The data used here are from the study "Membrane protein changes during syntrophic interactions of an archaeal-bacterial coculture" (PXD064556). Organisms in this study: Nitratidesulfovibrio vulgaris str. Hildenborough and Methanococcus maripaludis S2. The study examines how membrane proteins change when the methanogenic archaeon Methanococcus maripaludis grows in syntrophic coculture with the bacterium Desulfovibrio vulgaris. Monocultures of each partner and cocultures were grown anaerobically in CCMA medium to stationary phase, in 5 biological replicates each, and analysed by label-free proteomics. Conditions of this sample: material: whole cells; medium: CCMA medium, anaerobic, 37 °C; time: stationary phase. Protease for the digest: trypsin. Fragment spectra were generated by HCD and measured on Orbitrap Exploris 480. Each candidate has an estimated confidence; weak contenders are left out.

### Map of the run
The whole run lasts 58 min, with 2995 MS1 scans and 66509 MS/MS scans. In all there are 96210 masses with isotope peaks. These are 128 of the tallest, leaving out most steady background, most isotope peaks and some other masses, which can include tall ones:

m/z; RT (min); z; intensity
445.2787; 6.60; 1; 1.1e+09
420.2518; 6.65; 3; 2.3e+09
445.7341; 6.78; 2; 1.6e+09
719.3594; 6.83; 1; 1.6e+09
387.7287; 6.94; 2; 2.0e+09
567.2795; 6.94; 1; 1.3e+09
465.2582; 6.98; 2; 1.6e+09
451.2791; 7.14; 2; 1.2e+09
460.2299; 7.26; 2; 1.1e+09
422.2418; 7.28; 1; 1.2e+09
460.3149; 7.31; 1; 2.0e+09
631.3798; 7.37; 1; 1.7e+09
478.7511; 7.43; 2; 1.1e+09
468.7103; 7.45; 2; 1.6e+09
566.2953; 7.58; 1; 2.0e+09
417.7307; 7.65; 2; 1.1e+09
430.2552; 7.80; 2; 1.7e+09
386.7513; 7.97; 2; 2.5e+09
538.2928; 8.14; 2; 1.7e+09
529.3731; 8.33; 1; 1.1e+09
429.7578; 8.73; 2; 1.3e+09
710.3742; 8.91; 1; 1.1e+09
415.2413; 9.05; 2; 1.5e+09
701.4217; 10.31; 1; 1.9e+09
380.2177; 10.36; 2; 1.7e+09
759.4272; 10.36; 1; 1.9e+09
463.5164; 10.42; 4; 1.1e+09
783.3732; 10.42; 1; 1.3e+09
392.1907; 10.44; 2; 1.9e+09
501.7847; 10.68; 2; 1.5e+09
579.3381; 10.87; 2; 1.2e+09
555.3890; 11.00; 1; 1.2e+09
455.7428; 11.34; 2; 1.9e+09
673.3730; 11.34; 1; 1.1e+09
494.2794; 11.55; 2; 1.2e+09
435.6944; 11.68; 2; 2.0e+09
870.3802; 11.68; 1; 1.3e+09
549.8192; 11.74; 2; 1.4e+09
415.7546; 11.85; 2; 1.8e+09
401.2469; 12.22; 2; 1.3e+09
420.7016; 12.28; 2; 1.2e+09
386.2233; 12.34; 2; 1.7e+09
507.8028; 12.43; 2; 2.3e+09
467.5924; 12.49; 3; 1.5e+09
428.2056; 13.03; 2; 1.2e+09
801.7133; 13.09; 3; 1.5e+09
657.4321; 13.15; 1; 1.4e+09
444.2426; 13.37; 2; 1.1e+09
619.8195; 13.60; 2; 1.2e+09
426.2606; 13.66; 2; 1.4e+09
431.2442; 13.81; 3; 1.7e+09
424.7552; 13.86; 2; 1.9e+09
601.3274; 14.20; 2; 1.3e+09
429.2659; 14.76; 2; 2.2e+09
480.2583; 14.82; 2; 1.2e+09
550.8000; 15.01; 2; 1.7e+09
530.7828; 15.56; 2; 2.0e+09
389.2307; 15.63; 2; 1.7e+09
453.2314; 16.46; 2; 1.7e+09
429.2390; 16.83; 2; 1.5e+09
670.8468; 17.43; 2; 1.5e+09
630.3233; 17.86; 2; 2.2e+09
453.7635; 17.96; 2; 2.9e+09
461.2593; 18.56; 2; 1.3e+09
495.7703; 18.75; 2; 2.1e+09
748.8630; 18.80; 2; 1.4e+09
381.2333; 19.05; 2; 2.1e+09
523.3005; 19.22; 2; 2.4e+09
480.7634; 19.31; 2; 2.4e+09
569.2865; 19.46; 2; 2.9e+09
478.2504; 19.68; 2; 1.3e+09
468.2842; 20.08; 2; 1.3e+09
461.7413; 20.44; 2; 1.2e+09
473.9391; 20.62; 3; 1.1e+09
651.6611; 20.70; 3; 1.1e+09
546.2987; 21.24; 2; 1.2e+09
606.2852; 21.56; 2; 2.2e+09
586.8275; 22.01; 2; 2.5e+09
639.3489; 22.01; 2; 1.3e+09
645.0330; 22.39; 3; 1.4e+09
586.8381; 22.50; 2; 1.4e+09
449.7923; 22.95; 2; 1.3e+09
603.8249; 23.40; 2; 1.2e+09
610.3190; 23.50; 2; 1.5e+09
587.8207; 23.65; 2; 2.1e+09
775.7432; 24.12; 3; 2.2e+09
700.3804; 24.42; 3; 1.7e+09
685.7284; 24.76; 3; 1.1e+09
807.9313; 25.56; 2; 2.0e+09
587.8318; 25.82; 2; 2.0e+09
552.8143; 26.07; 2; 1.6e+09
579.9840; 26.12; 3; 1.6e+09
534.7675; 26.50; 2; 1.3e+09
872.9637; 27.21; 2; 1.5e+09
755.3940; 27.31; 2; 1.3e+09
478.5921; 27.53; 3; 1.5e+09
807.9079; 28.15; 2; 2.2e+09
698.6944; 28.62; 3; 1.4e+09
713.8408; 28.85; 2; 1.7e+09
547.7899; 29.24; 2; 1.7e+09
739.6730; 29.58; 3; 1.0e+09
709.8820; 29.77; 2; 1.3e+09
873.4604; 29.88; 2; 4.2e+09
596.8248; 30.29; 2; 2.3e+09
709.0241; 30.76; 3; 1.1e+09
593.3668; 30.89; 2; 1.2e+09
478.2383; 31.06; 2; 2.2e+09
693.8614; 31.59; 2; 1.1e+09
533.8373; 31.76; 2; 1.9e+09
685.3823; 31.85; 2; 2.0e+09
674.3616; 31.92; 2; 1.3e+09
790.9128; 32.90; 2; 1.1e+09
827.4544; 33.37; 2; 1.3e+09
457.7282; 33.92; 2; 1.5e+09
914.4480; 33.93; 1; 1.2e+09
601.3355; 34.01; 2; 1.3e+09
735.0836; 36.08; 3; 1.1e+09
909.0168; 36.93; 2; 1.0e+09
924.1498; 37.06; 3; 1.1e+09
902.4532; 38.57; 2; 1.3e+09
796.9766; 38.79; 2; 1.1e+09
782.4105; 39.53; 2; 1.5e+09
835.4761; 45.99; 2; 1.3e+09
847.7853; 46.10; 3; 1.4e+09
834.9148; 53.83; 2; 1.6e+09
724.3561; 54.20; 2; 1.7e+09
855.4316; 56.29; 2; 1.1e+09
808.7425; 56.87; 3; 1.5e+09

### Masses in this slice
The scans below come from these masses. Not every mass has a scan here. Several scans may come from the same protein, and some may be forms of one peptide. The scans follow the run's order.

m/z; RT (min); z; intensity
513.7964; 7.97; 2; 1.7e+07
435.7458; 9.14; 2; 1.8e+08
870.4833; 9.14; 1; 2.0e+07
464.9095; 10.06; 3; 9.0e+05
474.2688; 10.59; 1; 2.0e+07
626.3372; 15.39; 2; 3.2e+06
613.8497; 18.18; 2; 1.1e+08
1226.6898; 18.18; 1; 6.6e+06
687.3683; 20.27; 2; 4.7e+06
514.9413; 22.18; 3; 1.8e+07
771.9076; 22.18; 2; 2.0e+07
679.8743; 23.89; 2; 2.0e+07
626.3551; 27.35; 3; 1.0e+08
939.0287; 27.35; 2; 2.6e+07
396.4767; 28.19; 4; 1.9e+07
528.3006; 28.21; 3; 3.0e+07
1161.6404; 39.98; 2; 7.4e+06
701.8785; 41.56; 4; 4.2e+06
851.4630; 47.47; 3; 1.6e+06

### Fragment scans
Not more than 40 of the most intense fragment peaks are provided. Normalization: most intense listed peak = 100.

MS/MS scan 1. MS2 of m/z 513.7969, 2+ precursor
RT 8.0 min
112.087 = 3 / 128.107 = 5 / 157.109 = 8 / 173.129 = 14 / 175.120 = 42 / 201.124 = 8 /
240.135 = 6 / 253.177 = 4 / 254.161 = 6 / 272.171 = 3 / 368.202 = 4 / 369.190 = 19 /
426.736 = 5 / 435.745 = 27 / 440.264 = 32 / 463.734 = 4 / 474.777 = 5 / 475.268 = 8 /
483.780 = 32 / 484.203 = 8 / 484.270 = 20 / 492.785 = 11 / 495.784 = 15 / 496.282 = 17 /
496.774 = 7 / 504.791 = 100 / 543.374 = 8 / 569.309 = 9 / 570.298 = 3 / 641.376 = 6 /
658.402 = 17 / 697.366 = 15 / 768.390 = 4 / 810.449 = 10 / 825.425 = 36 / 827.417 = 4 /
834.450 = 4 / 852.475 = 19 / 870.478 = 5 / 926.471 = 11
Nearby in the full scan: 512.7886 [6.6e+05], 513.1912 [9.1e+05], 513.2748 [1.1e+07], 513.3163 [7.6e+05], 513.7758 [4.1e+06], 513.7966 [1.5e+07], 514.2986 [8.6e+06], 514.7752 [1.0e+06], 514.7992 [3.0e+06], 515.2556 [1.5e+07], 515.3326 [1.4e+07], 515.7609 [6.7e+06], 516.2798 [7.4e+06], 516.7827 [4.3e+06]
Labelled peaks: y1 at 175.120; y4 at 543.374; y5 at 658.402; y7 at 870.478; y7++ at 435.745; b2 at 254.161; b3 at 369.190; b7 at 852.475; b7++ at 426.736; y1-H2O at 157.109; y5-NH3 at 641.376; precursor-H2O++ at 504.791; imm R-NH3 at 112.087
Rank 1: RPDDIVRR [very high, 99%]
Probably mixed in: VTGAQEPAPR [z=2] - b2 at 201.124; y2 at 272.171; y4 at 440.264; y5 at 569.309; y6 at 697.366; y8 at 825.425; y9 at 926.471

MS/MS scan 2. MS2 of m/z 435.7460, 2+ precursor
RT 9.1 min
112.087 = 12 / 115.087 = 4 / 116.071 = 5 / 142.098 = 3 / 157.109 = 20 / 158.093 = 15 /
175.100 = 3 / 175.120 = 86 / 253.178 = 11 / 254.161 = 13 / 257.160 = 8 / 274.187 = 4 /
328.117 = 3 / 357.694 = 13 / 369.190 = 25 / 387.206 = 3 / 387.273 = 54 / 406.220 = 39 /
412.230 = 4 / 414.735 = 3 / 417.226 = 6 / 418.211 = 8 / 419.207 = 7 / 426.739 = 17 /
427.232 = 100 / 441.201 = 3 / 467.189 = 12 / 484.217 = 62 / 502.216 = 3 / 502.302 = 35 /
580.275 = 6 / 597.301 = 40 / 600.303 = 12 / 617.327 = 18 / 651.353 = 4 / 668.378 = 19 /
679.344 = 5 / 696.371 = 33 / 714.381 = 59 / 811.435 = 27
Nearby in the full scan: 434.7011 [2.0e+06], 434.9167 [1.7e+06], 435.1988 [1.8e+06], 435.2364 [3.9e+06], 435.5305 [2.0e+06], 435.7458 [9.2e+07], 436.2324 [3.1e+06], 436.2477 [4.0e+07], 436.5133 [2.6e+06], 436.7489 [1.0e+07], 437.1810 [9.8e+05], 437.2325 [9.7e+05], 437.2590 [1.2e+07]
Relative to scan 1, the neutral mass is about 156.10 Da lighter. Shared peaks include that scan's b2, b3 and y1. Shifted by that mass, divided by the ion's charge: that scan's b7 to 696.371 (b6 here), y4 to 387.273 (y3 here), y5 to 502.302 (y4 here), y7 to 714.381 (y6 here), y7++ to 357.694 (y6++ here).
Labelled peaks: y1 at 175.120; y2 at 274.187; y3 at 387.273; y4 at 502.302; y5 at 617.327; y6 at 714.381; y6++ at 357.694; b2 at 254.161; b3 at 369.190; b4 at 484.217; b5 at 597.301; b6 at 696.371; y1-H2O at 157.109; y1-NH3 at 158.093; y2-NH3 at 257.160; y5-NH3 at 600.303; b4-NH3 at 467.189; b5-NH3 at 580.275; b6-NH3 at 679.344; a6 at 668.378; precursor-H2O++ at 426.739; precursor-NH3++ at 427.232; internal-PDD at 328.117; internal-PDDI at 441.201; imm R-NH3 at 112.087
Rank 1: RPDDIVR [very high, 99%]

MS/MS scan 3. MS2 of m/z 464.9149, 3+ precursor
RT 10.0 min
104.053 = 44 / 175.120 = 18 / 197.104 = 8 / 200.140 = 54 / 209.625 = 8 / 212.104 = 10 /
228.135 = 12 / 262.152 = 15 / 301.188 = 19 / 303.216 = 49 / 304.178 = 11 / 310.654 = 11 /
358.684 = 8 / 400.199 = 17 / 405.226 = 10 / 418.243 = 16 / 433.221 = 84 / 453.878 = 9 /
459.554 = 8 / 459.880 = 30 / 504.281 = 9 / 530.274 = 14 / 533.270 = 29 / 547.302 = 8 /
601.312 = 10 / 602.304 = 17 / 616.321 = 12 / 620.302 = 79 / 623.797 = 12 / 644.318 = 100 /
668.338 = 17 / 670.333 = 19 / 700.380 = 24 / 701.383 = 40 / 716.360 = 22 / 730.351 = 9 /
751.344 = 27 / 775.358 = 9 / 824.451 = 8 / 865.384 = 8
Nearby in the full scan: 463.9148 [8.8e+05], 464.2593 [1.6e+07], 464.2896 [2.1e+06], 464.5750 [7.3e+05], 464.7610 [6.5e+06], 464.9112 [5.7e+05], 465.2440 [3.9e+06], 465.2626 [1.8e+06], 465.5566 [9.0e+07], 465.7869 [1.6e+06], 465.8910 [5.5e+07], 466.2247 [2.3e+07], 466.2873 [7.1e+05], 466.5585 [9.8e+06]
Labelled peaks: none
Rank 1: not identified
Seems to contain ions of: RFEPNMSDDKR [z=3] - y1 at 175.120; y2 at 303.216; b2 at 304.178; y3 at 418.243; b3 at 433.221; b4 at 530.274; y4 at 533.270; y5 at 620.302; b5 at 644.318; y6 at 751.344; b6 at 775.358; y7 at 865.384

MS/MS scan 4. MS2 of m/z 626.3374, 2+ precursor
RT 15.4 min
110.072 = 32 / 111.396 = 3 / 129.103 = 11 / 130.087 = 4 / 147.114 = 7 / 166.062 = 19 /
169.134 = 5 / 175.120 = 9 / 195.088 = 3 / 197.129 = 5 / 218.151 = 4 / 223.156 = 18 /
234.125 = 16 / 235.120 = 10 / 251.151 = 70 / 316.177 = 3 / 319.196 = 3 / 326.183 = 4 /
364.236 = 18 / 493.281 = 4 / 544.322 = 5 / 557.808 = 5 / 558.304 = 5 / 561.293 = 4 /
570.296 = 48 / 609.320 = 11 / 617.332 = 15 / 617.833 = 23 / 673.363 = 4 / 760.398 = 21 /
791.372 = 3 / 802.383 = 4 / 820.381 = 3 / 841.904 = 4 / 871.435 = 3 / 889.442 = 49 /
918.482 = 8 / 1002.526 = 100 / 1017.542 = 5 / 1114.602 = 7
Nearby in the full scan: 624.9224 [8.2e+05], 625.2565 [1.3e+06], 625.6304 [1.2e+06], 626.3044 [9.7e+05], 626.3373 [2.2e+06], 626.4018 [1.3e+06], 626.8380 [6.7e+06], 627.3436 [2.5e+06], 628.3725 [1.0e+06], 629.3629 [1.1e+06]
Labelled peaks: y1 at 147.114; y2 at 218.151; y3 at 319.196; y8 at 918.482; y9 at 1017.542; y10 at 1114.602; y10++ at 557.808; b2 at 235.120; b7 at 820.381; y1-H2O at 129.103; y1-NH3 at 130.087; b3-H2O at 316.177; b7-H2O at 802.383; precursor-H2O++ at 617.332; imm H at 110.072
Rank 1: HPVIDEEITAK [very high, 99%]

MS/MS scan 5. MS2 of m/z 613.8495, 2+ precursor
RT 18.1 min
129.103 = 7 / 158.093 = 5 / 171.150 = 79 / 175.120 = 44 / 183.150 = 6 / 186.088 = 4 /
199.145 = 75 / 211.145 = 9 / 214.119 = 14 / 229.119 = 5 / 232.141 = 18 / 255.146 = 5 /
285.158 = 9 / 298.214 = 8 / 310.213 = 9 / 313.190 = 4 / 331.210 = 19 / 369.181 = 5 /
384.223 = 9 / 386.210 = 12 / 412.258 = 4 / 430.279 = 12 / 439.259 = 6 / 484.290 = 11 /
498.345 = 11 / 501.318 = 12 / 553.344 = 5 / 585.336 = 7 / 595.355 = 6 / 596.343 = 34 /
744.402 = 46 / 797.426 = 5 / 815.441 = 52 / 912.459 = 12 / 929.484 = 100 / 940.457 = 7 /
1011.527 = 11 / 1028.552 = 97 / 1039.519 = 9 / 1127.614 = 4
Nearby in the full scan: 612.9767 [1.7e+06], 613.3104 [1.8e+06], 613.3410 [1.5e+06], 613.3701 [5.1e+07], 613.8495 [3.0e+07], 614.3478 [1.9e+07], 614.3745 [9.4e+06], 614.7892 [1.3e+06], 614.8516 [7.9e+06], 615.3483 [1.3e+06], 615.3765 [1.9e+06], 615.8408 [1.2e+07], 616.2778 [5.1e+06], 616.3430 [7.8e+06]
Labelled peaks: y1 at 175.120; y2 at 232.141; y3 at 331.210; y4 at 430.279; y5 at 501.318; y7 at 744.402; y8 at 815.441; y9 at 929.484; y10 at 1028.552; y11 at 1127.614; b2 at 199.145; b3 at 298.214; b4 at 412.258; y1-NH3 at 158.093; y5-NH3 at 484.290; y9-NH3 at 912.459; y10-NH3 at 1011.527; a2 at 171.150; internal-NA at 186.088; internal-VN at 214.119; internal-VNA at 285.158; internal-VVN at 313.190; internal-VVNA at 384.223
Rank 1: VVVNAENAVVGR [very high, 99%]

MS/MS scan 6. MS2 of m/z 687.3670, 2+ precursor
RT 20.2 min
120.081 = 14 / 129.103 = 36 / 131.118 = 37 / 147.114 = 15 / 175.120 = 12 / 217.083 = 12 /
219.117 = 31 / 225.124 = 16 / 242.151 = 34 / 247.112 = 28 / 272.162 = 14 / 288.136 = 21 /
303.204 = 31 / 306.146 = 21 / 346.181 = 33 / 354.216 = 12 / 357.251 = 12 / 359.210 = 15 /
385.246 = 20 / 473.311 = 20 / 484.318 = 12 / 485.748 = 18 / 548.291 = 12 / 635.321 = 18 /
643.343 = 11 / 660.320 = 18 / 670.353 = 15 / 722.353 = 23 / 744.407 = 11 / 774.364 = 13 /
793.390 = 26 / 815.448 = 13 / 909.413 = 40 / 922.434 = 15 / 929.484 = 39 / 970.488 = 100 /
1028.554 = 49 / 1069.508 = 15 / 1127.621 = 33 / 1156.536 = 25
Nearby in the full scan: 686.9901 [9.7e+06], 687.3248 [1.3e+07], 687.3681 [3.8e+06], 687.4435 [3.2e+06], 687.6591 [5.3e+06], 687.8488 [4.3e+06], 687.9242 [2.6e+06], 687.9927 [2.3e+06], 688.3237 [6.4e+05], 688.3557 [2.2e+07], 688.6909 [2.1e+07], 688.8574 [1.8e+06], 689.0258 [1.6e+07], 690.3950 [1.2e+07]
Against scan 5, the neutral mass is about 147.03 Da heavier. Recurring here: that scan's y1, y7, y8, y9, y10 and y11. Moved by the same mass: that scan's b2 to 346.181 (b3 here).
Labelled peaks: y1 at 175.120; y7 at 744.407; y8 at 815.448; y9 at 929.484; y10 at 1028.554; y11 at 1127.621; b2 at 247.112; b3 at 346.181; a2 at 219.117
Rank 1: M(ox)VVVNAENAVVGR [very high, 99%]
Probably mixed in: LQSEMADKSFEASSGGGMVK [z=3] - y1 at 147.114; b2 at 242.151; y6 at 548.291; y7 at 635.321; y8 at 722.353; y9 at 793.390; y10 at 922.434; y11 at 1069.508; y12 at 1156.536

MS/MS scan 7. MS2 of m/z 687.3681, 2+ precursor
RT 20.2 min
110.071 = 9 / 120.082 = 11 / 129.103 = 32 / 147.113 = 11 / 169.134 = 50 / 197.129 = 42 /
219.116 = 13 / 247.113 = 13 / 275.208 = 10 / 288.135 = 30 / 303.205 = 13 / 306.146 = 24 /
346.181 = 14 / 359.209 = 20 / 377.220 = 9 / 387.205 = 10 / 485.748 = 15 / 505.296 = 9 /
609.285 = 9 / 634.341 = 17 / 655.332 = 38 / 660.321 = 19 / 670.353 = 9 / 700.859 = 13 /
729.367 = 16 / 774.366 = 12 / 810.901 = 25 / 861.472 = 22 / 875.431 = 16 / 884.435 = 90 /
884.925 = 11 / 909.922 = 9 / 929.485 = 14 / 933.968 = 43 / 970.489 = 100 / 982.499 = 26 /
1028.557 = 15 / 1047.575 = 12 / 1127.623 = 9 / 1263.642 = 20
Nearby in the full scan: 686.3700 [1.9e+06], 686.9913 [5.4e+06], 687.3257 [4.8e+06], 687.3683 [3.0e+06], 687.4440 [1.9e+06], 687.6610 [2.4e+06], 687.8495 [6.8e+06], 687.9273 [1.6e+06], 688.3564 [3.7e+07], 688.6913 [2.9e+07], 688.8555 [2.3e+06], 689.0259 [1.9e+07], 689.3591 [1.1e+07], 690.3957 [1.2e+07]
Same precursor as scan 6 and at about the same time. Shared peaks include that scan's b2, b3, y9, y10 and y11.
Labelled peaks: y9 at 929.485; y10 at 1028.557; y11 at 1127.623; b2 at 247.113; b3 at 346.181; a2 at 219.116
Rank 1: M(ox)VVVNAENAVVGR [high, 90%]
Probably mixed in: VPVFYGHSESVNIETEKK [z=3] - y1 at 147.113; b2 at 197.129; y2 at 275.208; y5 at 634.341; y7 at 861.472; y9 at 1047.575; y11 at 1263.642

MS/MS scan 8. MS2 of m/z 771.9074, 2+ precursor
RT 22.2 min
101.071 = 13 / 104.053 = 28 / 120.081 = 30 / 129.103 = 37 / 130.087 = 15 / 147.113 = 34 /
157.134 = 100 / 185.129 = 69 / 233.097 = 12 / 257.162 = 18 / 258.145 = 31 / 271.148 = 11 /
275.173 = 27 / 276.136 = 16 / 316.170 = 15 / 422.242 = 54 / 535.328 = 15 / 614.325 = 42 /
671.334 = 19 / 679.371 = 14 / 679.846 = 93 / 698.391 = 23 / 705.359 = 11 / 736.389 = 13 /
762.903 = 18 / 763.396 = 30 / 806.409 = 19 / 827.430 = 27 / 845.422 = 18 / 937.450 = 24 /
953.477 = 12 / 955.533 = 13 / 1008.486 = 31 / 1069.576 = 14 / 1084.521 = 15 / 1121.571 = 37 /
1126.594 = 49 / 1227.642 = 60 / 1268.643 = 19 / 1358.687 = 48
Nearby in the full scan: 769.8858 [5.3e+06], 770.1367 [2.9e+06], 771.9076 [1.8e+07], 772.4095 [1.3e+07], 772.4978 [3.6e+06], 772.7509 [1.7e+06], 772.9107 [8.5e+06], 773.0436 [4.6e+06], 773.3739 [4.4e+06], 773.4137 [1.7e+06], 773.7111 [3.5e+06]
Labelled peaks: y1 at 147.113; y2 at 275.173; y3 at 422.242; y4 at 535.328; y5 at 698.391; y6 at 827.430; y7 at 955.533; y8 at 1069.576; y9 at 1126.594; y10 at 1227.642; y10++ at 614.325; y11 at 1358.687; y11++ at 679.846; y12++ at 736.389; b2 at 185.129; b3 at 316.170; b8 at 845.422; b9 at 1008.486; b10 at 1121.571; b11 at 1268.643; y1-H2O at 129.103; y1-NH3 at 130.087; y2-H2O at 257.162; y2-NH3 at 258.145; y11-NH3++ at 671.334; a2 at 157.134; precursor-H2O++ at 762.903; precursor-NH3++ at 763.396; internal-MT at 233.097; internal-FQ at 276.136; imm Q at 101.071; imm M at 104.053; imm F at 120.081
Rank 1: AIMTGNKEYIFQK [very high, 99%]

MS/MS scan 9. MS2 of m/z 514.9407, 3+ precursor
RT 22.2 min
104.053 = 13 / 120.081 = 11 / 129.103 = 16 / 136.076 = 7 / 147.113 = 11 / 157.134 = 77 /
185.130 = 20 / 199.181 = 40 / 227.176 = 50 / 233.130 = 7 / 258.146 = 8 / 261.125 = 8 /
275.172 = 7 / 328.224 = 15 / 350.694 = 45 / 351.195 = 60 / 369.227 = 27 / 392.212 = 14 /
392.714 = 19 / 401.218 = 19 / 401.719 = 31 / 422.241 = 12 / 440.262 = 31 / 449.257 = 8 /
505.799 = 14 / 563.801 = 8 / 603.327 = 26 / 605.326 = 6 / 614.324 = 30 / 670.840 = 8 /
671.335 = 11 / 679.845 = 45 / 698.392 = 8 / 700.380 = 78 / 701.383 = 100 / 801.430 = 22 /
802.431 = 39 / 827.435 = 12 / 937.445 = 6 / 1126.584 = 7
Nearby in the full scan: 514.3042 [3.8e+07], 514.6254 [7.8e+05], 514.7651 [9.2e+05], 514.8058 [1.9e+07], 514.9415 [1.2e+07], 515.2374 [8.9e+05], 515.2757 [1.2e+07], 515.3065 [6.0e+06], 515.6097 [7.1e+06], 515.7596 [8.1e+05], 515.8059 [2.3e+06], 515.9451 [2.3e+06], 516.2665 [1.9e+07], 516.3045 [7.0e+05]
The same neutral mass as scan 8, in a different charge state and at about the same time. The peaks in common include that scan's y1, y2, y3, y5, y6, y9, y10++ and y11++.
Labelled peaks: y1 at 147.113; y2 at 275.172; y3 at 422.241; y5 at 698.392; y6 at 827.435; y9 at 1126.584; y9++ at 563.801; y10++ at 614.324; y11++ at 679.845; b2 at 185.130; y1-H2O at 129.103; y2-NH3 at 258.146; y11-H2O++ at 670.840; y11-NH3++ at 671.335; a2 at 157.134; internal-TGNK at 401.218; imm M at 104.053; imm F at 120.081; imm Y at 136.076
Rank 1: AIMTGNKEYIFQK [very high, 99%]
Probably mixed in: LLTPYAPPR [z=2] - b2 at 227.176; b3 at 328.224; y3 at 369.227; y4 at 440.262; y5 at 603.327; y6 at 700.380; y7 at 801.430

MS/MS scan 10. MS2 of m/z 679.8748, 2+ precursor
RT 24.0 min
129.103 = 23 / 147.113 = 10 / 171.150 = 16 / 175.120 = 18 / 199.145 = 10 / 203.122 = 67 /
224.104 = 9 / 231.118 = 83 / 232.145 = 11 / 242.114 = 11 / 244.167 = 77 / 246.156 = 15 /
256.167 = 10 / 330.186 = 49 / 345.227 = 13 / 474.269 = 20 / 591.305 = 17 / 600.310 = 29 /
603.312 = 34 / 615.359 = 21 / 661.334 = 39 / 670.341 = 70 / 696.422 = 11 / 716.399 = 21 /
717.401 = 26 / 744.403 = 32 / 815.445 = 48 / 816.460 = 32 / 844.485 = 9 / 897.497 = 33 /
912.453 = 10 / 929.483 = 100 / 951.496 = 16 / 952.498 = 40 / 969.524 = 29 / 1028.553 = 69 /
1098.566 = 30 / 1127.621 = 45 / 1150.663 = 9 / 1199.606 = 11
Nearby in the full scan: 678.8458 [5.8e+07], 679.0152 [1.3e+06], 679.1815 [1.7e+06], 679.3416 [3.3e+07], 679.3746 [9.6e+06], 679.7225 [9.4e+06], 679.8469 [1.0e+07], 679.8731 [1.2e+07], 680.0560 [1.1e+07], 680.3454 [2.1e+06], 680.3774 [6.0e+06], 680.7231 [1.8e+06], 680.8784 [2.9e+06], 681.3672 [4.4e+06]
Labelled peaks: y1 at 175.120; y6 at 615.359; y7 at 744.403; y8 at 815.445; y9 at 929.483; y10 at 1028.553; y11 at 1127.621; b2 at 231.118; b3 at 330.186; y9-NH3 at 912.453; a2 at 203.122; internal-VV-CO at 171.150; internal-VV at 199.145; internal-VVG at 256.167
Rank 1: MVVVNAENAVVGR via the M+1 peak [very high, 99%]

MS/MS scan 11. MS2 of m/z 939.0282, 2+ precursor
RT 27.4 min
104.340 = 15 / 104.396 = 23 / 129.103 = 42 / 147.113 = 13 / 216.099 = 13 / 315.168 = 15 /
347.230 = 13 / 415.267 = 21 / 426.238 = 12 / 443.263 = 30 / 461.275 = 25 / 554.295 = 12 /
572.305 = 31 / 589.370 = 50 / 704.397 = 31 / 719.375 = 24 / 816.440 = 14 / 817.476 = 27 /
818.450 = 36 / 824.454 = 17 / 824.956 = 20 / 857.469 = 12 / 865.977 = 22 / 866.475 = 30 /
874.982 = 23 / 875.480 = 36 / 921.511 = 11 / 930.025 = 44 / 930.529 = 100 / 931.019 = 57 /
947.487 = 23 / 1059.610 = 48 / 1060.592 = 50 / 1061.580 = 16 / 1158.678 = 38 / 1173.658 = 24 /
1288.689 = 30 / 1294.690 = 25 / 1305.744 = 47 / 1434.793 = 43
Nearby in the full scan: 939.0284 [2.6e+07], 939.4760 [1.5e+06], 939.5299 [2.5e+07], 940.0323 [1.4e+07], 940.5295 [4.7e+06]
Labelled peaks: y1 at 147.113; y3 at 347.230; y4 at 461.275; y5 at 589.370; y6 at 704.397; y7 at 817.476; y9 at 1059.610; y10 at 1158.678; y11 at 1305.744; y12 at 1434.793; y14++ at 824.454; y15++ at 874.982; b4 at 443.263; b5 at 572.305; b6 at 719.375; b7 at 818.450; b8 at 947.487; b10 at 1173.658; b11 at 1288.689; b14++ at 816.440; b15++ at 865.977; y1-H2O at 129.103; b4-NH3 at 426.238; b5-H2O at 554.295; b15-NH3++ at 857.469; a4 at 415.267; precursor-H2O++ at 930.025; internal-TN at 216.099; internal-TNV at 315.168; y14++ isotope at 824.956; b15++ isotope at 866.475; y15++ isotope at 875.480
Rank 1: KTNVEFVELIDKNTVK [very high, 99%]

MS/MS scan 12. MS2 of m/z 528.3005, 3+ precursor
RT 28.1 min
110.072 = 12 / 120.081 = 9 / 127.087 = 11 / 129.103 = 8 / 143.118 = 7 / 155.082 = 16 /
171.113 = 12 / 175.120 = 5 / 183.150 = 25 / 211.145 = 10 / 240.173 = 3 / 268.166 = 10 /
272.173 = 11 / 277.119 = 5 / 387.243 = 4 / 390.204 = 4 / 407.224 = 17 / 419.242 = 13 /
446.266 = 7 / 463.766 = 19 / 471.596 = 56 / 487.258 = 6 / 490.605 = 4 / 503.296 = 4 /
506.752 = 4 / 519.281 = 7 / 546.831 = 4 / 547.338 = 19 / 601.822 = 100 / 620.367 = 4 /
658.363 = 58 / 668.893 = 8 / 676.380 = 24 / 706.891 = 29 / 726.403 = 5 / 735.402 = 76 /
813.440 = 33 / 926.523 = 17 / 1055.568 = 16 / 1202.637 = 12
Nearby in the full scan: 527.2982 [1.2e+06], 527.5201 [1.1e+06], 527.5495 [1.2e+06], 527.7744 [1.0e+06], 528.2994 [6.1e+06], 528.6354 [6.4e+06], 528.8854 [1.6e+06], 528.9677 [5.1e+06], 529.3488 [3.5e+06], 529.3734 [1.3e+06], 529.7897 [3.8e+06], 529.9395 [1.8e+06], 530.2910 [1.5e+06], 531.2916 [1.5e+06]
Labelled peaks: y1 at 175.120; y2 at 272.173; y3 at 419.242; y4 at 547.338; y5 at 676.380; y6 at 813.440; y6++ at 407.224; y7 at 926.523; y7++ at 463.766; y8 at 1055.568; y9 at 1202.637; y9++ at 601.822; y10++ at 658.363; y11++ at 706.891; y11+++ at 471.596; y12++ at 735.402; y12+++ at 490.605; b2 at 171.113; b3 at 268.166; y8-H2O++ at 519.281; y12-H2O++ at 726.403; a2 at 143.118; a3 at 240.173; internal-GP-CO at 127.087; internal-GP at 155.082; internal-PL-CO at 183.150; internal-PL at 211.145; internal-FE at 277.119; internal-LFE at 390.204; internal-PLFE at 487.258; imm H at 110.072; imm F at 120.081
Rank 1: IGPLFEIHEKFPR [very high, 99%]

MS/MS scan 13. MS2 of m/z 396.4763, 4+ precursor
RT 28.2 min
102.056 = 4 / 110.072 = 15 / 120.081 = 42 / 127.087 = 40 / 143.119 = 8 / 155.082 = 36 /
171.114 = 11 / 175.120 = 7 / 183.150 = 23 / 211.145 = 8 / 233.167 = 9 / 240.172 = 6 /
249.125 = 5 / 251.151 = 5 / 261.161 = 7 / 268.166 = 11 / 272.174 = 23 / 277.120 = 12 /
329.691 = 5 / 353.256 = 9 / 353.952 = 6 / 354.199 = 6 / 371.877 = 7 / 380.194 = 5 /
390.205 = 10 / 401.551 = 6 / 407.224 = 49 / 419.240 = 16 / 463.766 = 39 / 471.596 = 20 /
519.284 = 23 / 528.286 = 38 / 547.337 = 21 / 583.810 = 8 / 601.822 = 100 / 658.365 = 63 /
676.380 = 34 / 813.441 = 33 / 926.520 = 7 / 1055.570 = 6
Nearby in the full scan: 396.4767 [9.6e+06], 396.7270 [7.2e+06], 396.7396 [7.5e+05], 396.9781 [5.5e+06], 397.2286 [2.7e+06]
Same neutral mass as scan 12, at another charge and at about the same time. The peaks in common include scan 12's y6, y6++, y7, y7++, y8, y9++, y10++ and y11+++.
Labelled peaks: y1 at 175.120; y2 at 272.174; y3 at 419.240; y4 at 547.337; y5 at 676.380; y6 at 813.441; y6++ at 407.224; y7 at 926.520; y7++ at 463.766; y8 at 1055.570; y8++ at 528.286; y9++ at 601.822; y9+++ at 401.551; y10++ at 658.365; y11+++ at 471.596; b2 at 171.114; b3 at 268.166; y5-H2O++ at 329.691; y8-H2O++ at 519.284; a2 at 143.119; a3 at 240.172; internal-GP-CO at 127.087; internal-GP at 155.082; internal-PL-CO at 183.150; internal-PL at 211.145; internal-LF-CO at 233.167; internal-FE-CO at 249.125; internal-IH at 251.151; internal-LF at 261.161; internal-FE at 277.120; internal-EIH at 380.194; internal-LFE at 390.205; imm E at 102.056; imm H at 110.072; imm F at 120.081
Rank 1: IGPLFEIHEKFPR [very high, 99%]

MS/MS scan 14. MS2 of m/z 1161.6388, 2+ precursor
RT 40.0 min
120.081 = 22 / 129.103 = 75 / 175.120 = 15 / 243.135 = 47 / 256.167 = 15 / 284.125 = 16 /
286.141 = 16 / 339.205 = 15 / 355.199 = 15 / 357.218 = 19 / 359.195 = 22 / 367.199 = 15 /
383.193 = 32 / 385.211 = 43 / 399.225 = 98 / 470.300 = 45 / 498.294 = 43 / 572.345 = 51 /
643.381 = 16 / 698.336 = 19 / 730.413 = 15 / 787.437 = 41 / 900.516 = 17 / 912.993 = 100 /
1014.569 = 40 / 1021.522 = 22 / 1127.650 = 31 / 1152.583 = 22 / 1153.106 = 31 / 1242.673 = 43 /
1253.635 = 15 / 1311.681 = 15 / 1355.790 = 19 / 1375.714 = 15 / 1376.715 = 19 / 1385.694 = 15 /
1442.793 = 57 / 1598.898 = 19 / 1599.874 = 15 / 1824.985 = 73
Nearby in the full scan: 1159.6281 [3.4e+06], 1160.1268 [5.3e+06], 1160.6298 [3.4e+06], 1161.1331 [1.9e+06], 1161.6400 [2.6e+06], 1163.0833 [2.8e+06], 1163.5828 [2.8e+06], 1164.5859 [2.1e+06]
Labelled peaks: y5 at 572.345; y6 at 643.381; y7 at 730.413; y8 at 787.437; y9 at 900.516; y10 at 1014.569; y11 at 1127.650; y12 at 1242.673; y14 at 1442.793; y16 at 1598.898; y18 at 1824.985; y18++ at 912.993; b2 at 243.135; b4 at 399.225; b5 at 498.294; y1-H2O at 129.103; a5 at 470.300; internal-VGV at 256.167; internal-PEG at 284.125; internal-EVG at 286.141; internal-GVSI at 357.218; internal-GVPE at 383.193; internal-EVGV at 385.211
Rank 1: IEVGVPEGVSIDINLGSAPNTIK [very high, 99%]

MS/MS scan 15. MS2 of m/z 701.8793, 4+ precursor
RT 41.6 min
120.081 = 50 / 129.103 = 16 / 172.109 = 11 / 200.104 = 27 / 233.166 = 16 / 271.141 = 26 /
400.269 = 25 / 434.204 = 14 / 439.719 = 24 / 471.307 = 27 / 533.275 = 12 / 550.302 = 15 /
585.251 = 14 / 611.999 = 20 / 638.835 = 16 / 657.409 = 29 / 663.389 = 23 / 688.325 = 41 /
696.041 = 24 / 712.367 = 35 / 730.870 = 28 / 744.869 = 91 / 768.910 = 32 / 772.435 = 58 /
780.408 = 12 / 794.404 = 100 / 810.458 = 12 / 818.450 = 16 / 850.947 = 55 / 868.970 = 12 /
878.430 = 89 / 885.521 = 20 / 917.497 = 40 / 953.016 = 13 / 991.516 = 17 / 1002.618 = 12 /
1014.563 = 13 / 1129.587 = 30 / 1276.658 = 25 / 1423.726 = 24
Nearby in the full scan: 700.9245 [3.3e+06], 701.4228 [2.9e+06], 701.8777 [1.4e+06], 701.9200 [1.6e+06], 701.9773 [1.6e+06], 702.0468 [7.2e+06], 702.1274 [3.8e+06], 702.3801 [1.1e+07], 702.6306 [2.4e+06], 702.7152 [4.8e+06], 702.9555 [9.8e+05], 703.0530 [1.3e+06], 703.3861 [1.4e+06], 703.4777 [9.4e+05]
Labelled peaks: y8 at 878.430; y8++ at 439.719; y9 at 991.516; b13++ at 688.325; b14++ at 744.869; b15++ at 794.404; b16++ at 850.947; y1-H2O at 129.103; internal-PSDVAD at 585.251; imm F at 120.081
Rank 1: FVSDRHFGIGSDGLVLILPSDVADFK [low, 60%]; alternatively other [low, 40%]
Probably mixed in: QAAPTVIFFDEIDSVAPKR [z=3] - b2 at 200.104; b3 at 271.141; y3 at 400.269; y4 at 471.307; y6 at 657.409; y7 at 772.435; y8 at 885.521; y9 at 1014.563; y10 at 1129.587; y11 at 1276.658; y12 at 1423.726

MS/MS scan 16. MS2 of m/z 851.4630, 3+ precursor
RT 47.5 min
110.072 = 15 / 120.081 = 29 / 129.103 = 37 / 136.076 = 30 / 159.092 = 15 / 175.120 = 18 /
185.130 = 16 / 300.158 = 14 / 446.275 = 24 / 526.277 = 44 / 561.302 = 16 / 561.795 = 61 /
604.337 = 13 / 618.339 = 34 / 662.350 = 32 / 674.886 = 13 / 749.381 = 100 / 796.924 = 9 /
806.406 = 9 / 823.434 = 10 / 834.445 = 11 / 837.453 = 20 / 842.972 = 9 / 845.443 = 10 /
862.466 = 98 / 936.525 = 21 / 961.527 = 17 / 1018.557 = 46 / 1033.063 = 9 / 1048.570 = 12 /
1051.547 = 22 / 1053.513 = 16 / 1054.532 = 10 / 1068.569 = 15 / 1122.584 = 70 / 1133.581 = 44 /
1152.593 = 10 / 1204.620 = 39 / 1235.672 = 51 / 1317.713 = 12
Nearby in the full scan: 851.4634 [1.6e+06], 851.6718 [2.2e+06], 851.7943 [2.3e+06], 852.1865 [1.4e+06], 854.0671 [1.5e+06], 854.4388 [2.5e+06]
Labelled peaks: y1 at 175.120; y4 at 446.275; y5 at 561.302; y6 at 662.350; y7 at 749.381; y8 at 862.466; y9 at 961.527; y10 at 1018.557; y11 at 1133.581; y12 at 1204.620; y13 at 1317.713; b8 at 837.453; b9 at 936.525; b10 at 1051.547; b10++ at 526.277; b11 at 1122.584; b11++ at 561.795; b12 at 1235.672; b12++ at 618.339; b13++ at 674.886; internal-AL at 185.130; internal-DAL at 300.158; imm H at 110.072
Rank 1: LGVSHETLVDALLADGVLSTDSLAR [very high, 99%]

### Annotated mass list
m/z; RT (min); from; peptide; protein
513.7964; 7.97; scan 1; RPDDIVRR; rpl13
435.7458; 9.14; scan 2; RPDDIVR; rpl13
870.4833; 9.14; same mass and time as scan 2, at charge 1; RPDDIVR; rpl13
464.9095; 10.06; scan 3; not assigned; -
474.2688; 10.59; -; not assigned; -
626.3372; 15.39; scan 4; HPVIDEEITAK; dapF
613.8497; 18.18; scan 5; VVVNAENAVVGR; rpl13
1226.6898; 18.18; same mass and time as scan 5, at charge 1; VVVNAENAVVGR; rpl13
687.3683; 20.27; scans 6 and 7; M(ox)VVVNAENAVVGR; rpl13
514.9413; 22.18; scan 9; AIMTGNKEYIFQK; rpl13
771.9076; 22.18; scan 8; AIMTGNKEYIFQK; rpl13
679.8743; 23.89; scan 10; MVVVNAENAVVGR via the M+1 peak; rpl13
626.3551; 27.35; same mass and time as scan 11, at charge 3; KTNVEFVELIDKNTVK; dapF
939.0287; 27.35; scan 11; KTNVEFVELIDKNTVK; dapF
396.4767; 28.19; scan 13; IGPLFEIHEKFPR; dapF
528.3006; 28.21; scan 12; IGPLFEIHEKFPR; dapF
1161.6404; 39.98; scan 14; IEVGVPEGVSIDINLGSAPNTIK; rpl13
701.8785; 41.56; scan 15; FVSDRHFGIGSDGLVLILPSDVADFK (uncertain); dapF, if the peptide is right
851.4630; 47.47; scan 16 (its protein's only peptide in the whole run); LGVSHETLVDALLADGVLSTDSLAR; Uncharacterized protein (Q72DM0) (rests on one peptide)

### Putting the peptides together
- Scans 1, 2, 5, 6, 7, 8, 9, 10 and 14: 6 peptides of Large ribosomal subunit protein uL13 (rpl13, Q6LXM6, Methanococcus maripaludis). These scans cover residues 1-13, 36-48, 71-78 and 100-122 of its 137 residues.
- Scans 4, 11, 12 and 13: 3 peptides of Diaminopimelate epimerase (dapF, Q6LYS1, Methanococcus maripaludis). These scans cover residues 137-147 and 178-206 of its 277 residues. Scan 15 may belong here too.